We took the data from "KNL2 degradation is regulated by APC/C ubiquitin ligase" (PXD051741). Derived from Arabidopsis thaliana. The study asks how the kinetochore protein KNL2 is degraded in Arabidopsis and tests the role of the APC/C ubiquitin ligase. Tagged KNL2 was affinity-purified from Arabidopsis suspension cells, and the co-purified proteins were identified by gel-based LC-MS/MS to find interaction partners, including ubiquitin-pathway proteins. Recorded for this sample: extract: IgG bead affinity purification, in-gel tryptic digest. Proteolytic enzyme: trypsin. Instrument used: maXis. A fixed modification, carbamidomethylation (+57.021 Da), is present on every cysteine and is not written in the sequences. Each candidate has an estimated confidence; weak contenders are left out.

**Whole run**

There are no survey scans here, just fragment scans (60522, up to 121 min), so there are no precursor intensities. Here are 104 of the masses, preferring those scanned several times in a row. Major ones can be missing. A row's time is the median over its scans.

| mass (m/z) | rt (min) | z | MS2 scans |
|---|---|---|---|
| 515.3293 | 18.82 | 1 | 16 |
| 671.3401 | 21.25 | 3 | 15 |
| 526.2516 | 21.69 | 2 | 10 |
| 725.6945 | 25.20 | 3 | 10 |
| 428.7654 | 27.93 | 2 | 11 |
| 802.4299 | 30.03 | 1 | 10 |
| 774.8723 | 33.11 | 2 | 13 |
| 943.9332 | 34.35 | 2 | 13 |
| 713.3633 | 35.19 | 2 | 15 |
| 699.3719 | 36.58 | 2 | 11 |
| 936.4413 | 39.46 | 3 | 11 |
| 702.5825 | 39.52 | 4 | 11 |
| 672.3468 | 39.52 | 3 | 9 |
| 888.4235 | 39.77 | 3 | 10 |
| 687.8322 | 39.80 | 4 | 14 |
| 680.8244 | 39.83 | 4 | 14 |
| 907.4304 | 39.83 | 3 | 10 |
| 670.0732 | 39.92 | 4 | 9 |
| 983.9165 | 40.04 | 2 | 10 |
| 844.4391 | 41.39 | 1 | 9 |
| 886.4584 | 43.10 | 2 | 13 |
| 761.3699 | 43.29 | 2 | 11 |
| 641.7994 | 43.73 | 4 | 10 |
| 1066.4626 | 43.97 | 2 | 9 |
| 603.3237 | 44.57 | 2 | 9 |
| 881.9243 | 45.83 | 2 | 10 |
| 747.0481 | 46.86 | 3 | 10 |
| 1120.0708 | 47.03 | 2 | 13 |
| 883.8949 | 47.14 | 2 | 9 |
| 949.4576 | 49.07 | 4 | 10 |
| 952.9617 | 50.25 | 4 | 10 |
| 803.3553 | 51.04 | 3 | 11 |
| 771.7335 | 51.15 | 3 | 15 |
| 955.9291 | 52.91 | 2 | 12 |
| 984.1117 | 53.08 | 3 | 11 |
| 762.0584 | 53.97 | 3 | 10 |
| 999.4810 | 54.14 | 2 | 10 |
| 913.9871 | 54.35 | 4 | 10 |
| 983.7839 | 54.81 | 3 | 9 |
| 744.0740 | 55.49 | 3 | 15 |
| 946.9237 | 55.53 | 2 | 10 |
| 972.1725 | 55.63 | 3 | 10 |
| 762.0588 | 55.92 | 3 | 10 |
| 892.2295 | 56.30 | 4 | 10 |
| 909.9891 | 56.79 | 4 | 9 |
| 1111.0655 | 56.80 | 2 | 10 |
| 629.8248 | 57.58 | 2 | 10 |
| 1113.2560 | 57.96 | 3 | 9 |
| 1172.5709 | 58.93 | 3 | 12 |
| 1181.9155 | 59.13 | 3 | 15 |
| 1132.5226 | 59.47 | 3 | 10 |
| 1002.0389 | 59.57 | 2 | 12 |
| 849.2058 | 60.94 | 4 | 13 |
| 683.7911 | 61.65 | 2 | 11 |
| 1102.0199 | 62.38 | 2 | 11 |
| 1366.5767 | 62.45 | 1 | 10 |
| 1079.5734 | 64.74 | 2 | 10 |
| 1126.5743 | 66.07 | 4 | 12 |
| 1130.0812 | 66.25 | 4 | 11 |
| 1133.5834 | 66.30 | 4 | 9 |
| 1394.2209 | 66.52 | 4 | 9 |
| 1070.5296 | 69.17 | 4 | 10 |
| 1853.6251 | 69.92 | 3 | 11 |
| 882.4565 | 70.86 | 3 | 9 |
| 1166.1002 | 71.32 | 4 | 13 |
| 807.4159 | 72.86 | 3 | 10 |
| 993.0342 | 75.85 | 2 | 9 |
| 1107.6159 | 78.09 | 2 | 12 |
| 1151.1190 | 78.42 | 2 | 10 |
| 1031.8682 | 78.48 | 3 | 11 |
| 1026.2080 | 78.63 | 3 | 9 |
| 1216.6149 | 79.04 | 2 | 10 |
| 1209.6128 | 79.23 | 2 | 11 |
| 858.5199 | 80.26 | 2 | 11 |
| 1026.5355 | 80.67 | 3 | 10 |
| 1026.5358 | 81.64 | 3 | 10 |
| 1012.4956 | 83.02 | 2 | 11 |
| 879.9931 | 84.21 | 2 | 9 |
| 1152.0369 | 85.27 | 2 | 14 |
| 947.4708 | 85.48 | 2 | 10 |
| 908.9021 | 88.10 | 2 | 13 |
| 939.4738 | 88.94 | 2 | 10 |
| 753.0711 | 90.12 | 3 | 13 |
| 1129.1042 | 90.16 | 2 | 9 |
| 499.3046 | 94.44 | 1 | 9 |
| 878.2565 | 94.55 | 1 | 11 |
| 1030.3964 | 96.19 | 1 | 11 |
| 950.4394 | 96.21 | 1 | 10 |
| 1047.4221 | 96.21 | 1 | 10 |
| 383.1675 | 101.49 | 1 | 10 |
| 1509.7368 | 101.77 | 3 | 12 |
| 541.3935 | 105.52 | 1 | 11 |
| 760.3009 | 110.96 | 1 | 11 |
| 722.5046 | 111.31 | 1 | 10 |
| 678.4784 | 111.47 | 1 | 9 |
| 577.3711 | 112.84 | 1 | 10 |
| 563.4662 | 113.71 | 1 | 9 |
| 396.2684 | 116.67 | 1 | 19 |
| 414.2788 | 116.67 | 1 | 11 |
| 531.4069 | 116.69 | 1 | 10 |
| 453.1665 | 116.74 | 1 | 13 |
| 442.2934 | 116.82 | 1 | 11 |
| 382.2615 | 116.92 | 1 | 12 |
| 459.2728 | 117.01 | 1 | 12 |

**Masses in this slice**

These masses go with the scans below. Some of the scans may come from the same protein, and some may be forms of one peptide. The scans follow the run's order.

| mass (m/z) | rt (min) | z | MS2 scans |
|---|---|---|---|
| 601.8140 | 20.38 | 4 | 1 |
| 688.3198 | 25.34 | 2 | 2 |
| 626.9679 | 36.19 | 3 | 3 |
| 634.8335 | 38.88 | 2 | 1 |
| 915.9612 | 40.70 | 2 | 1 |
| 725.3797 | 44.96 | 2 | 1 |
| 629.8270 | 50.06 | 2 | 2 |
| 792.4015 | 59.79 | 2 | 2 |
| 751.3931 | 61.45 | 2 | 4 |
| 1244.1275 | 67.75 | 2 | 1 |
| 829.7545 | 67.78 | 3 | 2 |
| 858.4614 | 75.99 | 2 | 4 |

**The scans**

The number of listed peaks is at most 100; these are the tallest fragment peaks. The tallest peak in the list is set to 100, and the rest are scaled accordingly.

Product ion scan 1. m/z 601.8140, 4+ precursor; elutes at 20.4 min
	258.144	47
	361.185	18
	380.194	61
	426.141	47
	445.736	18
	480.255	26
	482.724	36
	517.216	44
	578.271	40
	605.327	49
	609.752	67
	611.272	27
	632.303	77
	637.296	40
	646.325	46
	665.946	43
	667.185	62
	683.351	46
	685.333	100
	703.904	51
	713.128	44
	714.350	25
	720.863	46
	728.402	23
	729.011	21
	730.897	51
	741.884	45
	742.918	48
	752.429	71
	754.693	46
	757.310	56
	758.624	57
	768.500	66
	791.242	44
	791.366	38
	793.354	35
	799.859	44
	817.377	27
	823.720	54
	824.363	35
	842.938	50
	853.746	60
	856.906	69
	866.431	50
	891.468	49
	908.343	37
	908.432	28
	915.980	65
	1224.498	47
Assigned peaks: none
Possible identities: unassigned

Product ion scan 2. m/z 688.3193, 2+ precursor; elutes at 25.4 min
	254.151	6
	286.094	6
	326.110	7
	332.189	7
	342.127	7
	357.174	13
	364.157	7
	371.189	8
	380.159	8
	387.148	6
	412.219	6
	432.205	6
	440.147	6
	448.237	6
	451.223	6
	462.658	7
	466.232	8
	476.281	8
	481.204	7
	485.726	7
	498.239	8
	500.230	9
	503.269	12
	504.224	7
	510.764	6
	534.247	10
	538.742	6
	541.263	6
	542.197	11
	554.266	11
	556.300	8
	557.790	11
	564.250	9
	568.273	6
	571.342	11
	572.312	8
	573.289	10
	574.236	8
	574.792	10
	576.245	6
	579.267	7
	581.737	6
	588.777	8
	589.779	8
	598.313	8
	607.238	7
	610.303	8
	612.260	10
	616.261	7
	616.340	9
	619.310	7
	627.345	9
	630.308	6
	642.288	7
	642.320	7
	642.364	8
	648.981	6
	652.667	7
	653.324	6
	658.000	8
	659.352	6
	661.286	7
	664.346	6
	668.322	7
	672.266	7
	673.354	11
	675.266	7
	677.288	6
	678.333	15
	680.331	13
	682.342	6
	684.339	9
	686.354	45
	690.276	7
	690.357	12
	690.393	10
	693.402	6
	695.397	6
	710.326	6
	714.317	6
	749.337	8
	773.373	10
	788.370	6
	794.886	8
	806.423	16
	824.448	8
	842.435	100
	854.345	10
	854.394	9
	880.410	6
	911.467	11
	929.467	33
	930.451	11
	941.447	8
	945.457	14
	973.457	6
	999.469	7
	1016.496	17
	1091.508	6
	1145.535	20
Assigned peaks: 342.127 is b3-H2O, 357.174 is int. EIN, 616.340 is y5, 668.322 is int. PEINVD, 842.435 is y7, 929.467 is y8, 999.469 is y9-NH3, 1016.496 is y9, 1145.535 is y10
Possible identities:
1) TEESSPEINVDR, good, 90%
From: a variant or close relative of E3 ubiquitin-protein ligase HOS1 (HOS1, Q84JU6)

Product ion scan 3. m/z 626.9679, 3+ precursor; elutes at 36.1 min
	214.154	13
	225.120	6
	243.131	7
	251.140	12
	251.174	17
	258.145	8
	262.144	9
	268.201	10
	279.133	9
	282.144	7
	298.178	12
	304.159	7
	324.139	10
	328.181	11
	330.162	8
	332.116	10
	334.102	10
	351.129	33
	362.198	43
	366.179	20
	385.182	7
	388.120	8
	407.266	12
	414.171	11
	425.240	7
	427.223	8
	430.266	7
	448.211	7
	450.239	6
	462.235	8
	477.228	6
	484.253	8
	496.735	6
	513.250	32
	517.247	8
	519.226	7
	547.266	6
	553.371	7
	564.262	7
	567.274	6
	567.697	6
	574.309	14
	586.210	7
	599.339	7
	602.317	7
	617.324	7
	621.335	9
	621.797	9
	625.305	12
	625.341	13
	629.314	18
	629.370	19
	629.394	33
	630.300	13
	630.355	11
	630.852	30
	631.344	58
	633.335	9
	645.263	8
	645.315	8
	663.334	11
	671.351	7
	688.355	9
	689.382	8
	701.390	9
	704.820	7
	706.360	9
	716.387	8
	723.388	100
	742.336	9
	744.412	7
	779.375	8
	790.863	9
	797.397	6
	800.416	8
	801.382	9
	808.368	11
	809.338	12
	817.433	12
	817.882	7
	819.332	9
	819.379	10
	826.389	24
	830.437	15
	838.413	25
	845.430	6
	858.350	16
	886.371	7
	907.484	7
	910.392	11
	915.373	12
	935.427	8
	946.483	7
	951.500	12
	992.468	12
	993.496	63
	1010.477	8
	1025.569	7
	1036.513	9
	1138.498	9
Assigned peaks: 214.154 is a2, 225.120 is b2-NH3, 282.144 is b3-NH3, 298.178 is int. PLS, 330.162 is int. DTL, 362.198 is y6++, 513.250 is y4, 704.820 is y13-H2O++, 706.360 is y6-NH3, 723.388 is y6, 742.336 is y14++, 790.863 is y15++, 809.338 is b9-H2O, 819.379 is y16++, 838.413 is y7, 910.392 is b10-H2O, 951.500 is y8, 1138.498 is b12-H2O
Possible identities:
1) QLGPGSGDDTLDPLSHNR, good, 90%
From: hypothetical protein (AT9943_LOCUS15640, A0A7G2F313)

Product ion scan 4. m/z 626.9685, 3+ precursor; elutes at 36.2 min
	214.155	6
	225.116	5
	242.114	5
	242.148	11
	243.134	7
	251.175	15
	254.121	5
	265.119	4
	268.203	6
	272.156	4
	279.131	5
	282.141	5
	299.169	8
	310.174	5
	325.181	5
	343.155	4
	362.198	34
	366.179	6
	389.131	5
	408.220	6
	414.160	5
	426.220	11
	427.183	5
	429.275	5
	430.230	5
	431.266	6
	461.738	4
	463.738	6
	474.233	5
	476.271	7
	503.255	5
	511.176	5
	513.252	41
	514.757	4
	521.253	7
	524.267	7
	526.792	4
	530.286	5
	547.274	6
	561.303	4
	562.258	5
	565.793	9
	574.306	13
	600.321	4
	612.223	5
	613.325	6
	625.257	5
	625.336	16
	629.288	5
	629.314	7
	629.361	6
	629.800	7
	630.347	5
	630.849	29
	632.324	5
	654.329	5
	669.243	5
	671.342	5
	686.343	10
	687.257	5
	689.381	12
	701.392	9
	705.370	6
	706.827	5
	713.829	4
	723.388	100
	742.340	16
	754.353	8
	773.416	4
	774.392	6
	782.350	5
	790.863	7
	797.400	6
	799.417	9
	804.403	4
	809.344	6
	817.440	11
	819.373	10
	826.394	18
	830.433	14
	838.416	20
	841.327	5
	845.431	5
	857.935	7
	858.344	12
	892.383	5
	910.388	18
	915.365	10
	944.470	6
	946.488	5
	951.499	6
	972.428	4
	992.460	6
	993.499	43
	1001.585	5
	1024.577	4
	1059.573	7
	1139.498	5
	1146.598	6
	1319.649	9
Same precursor as scan 3 and at about the same time. Shared peaks include scan 3's y4, y6, y6++, y7, y8, y14++, y15++ and y16++.
Assigned peaks: 214.155 is a2, 242.114 is int. PGS, 242.148 is b2, 282.141 is b3-NH3, 299.169 is b3, 362.198 is y6++, 389.131 is int. GDDT, 414.160 is int. PGSGD, 426.220 is y3, 513.252 is y4, 713.829 is y13++, 723.388 is y6, 742.340 is y14++, 782.350 is y15-NH3++, 790.863 is y15++, 809.344 is b9-H2O, 819.373 is y16++, 838.416 is y7, 910.388 is b10-H2O, 951.499 is y8
Possible identities:
1) QLGPGSGDDTLDPLSHNR, firm, 99%
From: hypothetical protein (AT9943_LOCUS15640, A0A7G2F313)

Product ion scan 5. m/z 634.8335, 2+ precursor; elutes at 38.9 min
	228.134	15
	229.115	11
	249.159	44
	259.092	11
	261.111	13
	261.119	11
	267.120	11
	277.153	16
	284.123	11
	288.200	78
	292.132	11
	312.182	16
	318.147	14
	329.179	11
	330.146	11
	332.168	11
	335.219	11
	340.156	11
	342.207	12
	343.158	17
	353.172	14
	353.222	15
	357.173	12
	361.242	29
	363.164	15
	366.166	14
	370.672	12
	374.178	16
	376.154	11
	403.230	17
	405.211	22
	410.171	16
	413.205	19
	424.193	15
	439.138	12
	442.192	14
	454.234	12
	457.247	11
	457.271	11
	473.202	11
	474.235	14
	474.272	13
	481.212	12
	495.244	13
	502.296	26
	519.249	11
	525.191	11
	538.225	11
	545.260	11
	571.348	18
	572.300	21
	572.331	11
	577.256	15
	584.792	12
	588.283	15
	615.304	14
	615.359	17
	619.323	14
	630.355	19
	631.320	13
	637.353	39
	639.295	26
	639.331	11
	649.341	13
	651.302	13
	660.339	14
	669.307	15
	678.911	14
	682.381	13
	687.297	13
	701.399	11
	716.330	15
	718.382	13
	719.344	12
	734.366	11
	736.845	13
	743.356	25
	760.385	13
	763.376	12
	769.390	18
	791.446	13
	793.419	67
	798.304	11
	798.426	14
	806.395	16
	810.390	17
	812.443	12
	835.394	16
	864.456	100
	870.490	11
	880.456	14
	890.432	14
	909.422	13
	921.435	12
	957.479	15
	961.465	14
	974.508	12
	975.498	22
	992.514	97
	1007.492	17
Assigned peaks: 249.159 is a2, 277.153 is b2, 288.200 is y2, 343.158 is int. QVD, 363.164 is int. QAY, 403.230 is y3, 405.211 is b3, 502.296 is y4, 630.355 is y5, 793.419 is y6, 864.456 is y7, 974.508 is y8-H2O, 975.498 is y8-NH3, 992.514 is y8
Possible identities:
1) YIQAYQVDLR, firm, 99%
From: E3 ubiquitin-protein ligase HOS1 (HOS1, Q84JU6)

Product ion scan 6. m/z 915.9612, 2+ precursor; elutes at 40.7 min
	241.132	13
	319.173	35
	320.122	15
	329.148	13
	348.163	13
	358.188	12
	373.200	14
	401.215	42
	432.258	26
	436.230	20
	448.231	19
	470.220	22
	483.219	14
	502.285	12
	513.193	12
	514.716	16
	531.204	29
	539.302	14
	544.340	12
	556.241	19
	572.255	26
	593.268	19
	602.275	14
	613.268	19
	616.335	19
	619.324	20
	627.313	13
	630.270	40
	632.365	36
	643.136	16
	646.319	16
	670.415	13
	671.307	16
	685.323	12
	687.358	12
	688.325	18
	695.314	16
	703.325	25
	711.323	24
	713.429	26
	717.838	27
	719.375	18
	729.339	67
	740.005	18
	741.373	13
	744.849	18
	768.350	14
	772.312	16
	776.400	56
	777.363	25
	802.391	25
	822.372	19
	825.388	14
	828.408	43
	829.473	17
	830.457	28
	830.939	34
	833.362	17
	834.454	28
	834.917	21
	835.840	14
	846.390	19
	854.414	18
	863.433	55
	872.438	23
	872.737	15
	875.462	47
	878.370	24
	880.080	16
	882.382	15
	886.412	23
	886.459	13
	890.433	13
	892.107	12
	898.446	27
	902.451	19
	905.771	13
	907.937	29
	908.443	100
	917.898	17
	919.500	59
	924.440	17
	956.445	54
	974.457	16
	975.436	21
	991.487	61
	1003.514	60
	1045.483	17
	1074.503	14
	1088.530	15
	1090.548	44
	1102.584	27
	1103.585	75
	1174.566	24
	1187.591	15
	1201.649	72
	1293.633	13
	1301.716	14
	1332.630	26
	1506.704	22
Assigned peaks: 319.173 is y3, 329.148 is b4, 432.258 is y4, 513.193 is b6-H2O, 531.204 is b6, 602.275 is a7, 630.270 is b7, 632.365 is y6, 711.323 is b8-H2O, 729.339 is b8, 828.408 is b9, 863.433 is y17-H2O++, 872.438 is y17++, 875.462 is y8, 1003.514 is y9, 1102.584 is y10, 1201.649 is y11
Possible identities:
1) SPGSSDVVVQNESLLSGR, firm, 99%
From: hypothetical protein (AT9943_LOCUS15640, A0A7G2F313)
Likely also present: QVVGFDLVDDESKPER (2+, m/z 916.95): 401.215 is y3, 646.319 is b6, 975.436 is y8, 1074.503 is y9, 1088.530 is b10, 1187.591 is y10, 1506.704 is y13

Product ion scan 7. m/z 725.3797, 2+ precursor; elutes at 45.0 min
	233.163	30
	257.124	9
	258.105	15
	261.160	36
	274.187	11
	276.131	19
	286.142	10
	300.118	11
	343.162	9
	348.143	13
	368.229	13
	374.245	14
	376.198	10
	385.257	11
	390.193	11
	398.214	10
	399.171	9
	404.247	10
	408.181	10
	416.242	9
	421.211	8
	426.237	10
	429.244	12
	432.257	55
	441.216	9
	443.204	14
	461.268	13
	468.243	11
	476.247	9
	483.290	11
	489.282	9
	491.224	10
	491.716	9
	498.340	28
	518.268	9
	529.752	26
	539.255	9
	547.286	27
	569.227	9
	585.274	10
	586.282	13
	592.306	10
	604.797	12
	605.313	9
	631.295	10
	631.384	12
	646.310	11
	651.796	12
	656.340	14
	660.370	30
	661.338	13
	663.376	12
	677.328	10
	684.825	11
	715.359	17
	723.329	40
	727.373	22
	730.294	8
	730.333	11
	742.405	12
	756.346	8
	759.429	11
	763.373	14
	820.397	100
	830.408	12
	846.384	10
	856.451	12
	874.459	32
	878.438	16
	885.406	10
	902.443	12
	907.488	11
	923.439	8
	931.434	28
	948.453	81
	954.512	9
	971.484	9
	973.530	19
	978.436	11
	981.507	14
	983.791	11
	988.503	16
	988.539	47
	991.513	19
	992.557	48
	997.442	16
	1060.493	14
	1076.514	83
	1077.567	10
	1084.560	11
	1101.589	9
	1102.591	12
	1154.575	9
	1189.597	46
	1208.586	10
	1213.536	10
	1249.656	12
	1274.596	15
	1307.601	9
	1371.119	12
Assigned peaks: 233.163 is a2, 261.160 is b2, 274.187 is y2, 286.142 is int. IDG, 374.245 is b3, 432.257 is y4, 529.752 is y9-H2O++, 547.286 is y5, 660.370 is y6, 820.397 is y7, 931.434 is y8-NH3, 948.453 is y8, 1076.514 is y9, 1189.597 is y10
Possible identities:
1) LFLQQCIDGTVR, firm, 99%
From: hypothetical protein (AT9943_LOCUS15640, A0A7G2F313)

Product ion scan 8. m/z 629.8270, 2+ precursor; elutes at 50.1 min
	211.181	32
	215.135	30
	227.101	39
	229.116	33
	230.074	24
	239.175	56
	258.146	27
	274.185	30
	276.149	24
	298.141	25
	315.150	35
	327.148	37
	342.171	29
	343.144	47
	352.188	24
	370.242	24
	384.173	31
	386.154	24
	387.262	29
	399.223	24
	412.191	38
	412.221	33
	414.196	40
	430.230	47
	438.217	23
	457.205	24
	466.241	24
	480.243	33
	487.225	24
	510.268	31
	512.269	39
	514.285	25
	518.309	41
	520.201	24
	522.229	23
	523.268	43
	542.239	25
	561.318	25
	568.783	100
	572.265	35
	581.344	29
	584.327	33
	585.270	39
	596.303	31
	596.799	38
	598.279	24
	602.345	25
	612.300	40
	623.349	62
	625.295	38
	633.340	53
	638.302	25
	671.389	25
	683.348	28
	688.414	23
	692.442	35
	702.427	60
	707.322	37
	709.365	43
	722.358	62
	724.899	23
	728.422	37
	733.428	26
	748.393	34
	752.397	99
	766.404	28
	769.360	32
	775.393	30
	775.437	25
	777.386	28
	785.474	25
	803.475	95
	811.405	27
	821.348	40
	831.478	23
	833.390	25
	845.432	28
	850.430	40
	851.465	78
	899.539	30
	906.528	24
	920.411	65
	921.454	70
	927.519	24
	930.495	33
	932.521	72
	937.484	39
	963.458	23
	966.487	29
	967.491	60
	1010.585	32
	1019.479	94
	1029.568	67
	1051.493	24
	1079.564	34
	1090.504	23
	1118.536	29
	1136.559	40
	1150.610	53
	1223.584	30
Assigned peaks: 230.074 is b2, 370.242 is y3-NH3, 518.309 is y4, 702.427 is y6, 803.475 is y7, 932.521 is y8, 1029.568 is y9
Possible identities:
1) DNPETALMVLR, good, 90%
From: E3 ubiquitin-protein ligase HOS1 (HOS1, Q84JU6)

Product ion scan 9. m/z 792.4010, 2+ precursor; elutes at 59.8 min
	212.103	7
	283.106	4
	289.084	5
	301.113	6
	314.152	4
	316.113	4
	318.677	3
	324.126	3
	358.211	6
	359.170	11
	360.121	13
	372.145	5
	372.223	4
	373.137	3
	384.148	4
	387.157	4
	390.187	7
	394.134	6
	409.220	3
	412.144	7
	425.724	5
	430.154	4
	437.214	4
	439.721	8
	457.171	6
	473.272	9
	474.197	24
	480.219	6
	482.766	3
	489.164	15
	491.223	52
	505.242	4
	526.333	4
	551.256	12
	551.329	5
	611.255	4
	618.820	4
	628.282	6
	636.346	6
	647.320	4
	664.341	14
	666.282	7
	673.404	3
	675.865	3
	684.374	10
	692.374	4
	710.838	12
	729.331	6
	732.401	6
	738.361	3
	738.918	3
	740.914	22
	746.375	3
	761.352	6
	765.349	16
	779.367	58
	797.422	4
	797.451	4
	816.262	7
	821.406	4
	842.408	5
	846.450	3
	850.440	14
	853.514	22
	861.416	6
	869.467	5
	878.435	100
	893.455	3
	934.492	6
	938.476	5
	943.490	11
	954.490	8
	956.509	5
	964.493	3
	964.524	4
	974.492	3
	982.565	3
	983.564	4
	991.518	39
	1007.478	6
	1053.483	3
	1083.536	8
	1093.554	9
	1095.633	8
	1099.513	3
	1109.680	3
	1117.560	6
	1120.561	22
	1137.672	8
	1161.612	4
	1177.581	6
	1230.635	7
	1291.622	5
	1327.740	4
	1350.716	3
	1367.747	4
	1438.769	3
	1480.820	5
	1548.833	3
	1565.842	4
Assigned peaks: 289.084 is b2, 360.121 is b3, 372.223 is y3, 473.272 is y4, 489.164 is b4, 853.514 is y8, 982.565 is y9, 1095.633 is y10, 1291.622 is b12-H2O
Possible identities:
1) [Acetyl]-MDAELEPVALTPQK, good, 90%
From: hypothetical protein (AT9943_LOCUS15640, A0A7G2F313)

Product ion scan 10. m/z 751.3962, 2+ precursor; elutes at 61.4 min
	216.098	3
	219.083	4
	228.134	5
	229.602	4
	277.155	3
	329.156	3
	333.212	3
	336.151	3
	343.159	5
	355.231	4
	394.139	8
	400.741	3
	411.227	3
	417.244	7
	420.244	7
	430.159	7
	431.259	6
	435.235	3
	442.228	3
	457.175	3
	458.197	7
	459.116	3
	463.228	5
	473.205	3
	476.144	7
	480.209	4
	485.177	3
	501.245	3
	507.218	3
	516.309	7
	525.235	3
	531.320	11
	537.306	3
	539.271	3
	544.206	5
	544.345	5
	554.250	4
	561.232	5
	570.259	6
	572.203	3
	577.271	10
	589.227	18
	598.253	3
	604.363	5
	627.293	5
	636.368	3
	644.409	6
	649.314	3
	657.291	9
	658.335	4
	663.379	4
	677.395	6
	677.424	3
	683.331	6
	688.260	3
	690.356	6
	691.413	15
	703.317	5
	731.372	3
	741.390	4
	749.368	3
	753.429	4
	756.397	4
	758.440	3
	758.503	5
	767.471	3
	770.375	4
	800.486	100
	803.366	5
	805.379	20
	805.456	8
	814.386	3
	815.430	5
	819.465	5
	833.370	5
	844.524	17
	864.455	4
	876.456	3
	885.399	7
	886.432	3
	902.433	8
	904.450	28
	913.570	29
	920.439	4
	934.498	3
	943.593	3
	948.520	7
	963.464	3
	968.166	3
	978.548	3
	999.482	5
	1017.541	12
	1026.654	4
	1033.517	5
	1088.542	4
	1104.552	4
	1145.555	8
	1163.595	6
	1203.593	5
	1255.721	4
Assigned peaks: 333.212 is y3, 343.159 is int. DNL, 420.244 is y4, 459.116 is b4-NH3, 476.144 is b4, 561.232 is a5, 572.203 is b5-NH3, 589.227 is b5, 604.363 is y6, 800.486 is y8, 913.570 is y9, 1026.654 is y10, 1255.721 is y12
Possible identities:
1) DMDNLIPVAISSVK, firm, 99%
From: hypothetical protein (AT9943_LOCUS15640, A0A7G2F313)

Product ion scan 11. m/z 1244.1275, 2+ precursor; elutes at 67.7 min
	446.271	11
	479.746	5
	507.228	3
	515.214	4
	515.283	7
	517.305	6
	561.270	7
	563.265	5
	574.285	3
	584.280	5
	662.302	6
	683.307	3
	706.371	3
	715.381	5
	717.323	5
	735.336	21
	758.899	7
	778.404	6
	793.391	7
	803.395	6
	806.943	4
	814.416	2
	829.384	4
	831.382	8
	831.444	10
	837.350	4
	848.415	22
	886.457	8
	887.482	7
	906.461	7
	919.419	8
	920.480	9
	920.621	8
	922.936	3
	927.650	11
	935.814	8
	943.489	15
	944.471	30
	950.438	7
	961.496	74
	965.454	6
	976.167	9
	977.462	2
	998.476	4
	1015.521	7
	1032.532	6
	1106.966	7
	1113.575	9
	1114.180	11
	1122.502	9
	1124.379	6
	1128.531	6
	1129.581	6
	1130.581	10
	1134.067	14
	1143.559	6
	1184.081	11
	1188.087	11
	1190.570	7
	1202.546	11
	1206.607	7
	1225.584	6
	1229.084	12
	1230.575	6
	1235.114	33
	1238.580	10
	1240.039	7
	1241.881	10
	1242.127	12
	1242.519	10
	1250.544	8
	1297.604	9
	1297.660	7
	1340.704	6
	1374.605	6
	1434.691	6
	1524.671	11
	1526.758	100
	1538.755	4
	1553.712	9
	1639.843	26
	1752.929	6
Assigned peaks: 446.271 is y4, 517.305 is y5, 717.323 is b7-H2O, 735.336 is b7, 831.382 is b8-NH3, 848.415 is b8, 943.489 is b9-H2O, 944.471 is b9-NH3, 961.496 is b9, 1129.581 is b11, 1235.114 is parent-H2O++, 1526.758 is y15, 1639.843 is y16, 1752.929 is y17
Possible identities:
1) FTSGNDILLPAFSSSATNFATLGR, good, 90%
From: hypothetical protein (AT9943_LOCUS15640, A0A7G2F313)

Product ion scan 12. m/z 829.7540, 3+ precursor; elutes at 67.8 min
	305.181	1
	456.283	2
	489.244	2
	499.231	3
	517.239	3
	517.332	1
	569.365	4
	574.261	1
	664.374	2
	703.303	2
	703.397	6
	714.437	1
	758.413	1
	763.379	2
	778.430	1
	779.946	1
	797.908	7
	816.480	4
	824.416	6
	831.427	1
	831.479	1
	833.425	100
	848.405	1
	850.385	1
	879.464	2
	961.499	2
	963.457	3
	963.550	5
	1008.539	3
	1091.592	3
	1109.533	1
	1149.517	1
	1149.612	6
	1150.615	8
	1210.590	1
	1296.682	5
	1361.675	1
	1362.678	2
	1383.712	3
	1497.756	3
Assigned peaks: 664.374 is y6, 778.430 is y7, 848.405 is b8, 879.464 is y8, 961.499 is b9
Possible identities:
1) FTSGNDILLPAFSSSATNFATLGR, tentative, 60%
From: hypothetical protein (AT9943_LOCUS15640, A0A7G2F313), if the peptide is right

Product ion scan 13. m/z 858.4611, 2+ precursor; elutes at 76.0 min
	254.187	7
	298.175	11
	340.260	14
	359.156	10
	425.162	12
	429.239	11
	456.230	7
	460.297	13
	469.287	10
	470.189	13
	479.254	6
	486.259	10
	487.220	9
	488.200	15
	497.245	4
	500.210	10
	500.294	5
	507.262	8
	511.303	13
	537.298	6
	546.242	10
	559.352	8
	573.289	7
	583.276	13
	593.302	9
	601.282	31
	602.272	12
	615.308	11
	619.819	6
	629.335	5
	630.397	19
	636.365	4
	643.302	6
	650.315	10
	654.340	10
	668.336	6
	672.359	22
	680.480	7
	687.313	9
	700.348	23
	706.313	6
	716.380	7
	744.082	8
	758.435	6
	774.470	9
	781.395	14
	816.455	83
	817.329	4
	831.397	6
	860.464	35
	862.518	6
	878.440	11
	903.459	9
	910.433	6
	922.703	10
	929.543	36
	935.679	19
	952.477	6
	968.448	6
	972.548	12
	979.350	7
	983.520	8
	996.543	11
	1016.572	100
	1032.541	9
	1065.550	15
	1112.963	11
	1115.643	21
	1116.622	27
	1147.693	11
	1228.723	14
Assigned peaks: 359.156 is b4, 470.189 is b5-H2O, 488.200 is b5, 559.352 is y5, 573.289 is a6, 583.276 is b6-H2O, 601.282 is b6, 630.397 is y6, 672.359 is a7, 700.348 is b7, 816.455 is y8, 929.543 is y9, 1016.572 is y10, 1115.643 is y11, 1228.723 is y12
Possible identities:
1) DGVSELVSIGEAVTALR, firm, 99%
From: E3 ubiquitin-protein ligase HOS1 (HOS1, Q84JU6)

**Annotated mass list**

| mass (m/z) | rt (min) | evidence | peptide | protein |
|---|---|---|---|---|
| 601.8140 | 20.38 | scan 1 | no label | - |
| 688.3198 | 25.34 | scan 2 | TEESSPEINVDR | a variant or close relative of HOS1 |
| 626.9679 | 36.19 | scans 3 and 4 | QLGPGSGDDTLDPLSHNR | hypothetical protein (A0A7G2F313) |
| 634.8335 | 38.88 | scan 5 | YIQAYQVDLR | HOS1 |
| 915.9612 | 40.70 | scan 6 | SPGSSDVVVQNESLLSGR | hypothetical protein (A0A7G2F313) |
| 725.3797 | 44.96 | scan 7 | LFLQQCIDGTVR | hypothetical protein (A0A7G2F313) |
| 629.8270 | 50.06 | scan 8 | DNPETALMVLR | HOS1 |
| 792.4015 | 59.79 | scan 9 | [Acetyl]-MDAELEPVALTPQK | hypothetical protein (A0A7G2F313) |
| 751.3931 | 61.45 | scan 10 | DMDNLIPVAISSVK | hypothetical protein (A0A7G2F313) |
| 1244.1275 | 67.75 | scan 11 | FTSGNDILLPAFSSSATNFATLGR | hypothetical protein (A0A7G2F313) |
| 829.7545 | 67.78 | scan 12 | FTSGNDILLPAFSSSATNFATLGR (uncertain) | hypothetical protein (A0A7G2F313), if the peptide is right |
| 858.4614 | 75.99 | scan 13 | DGVSELVSIGEAVTALR | HOS1 |

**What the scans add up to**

- Scans 2, 5, 8 and 13: 4 peptides of E3 ubiquitin-protein ligase HOS1 (HOS1, Q84JU6) or of its close relatives.
- Scans 3, 4, 6, 7, 9, 10 and 11: 6 peptides of hypothetical protein (AT9943_LOCUS15640, A0A7G2F313). These scans cover residues 1-14, 73-84, 122-139, 167-180, 402-425 and 676-693 of its 1003 residues. Scan 12 may belong here too.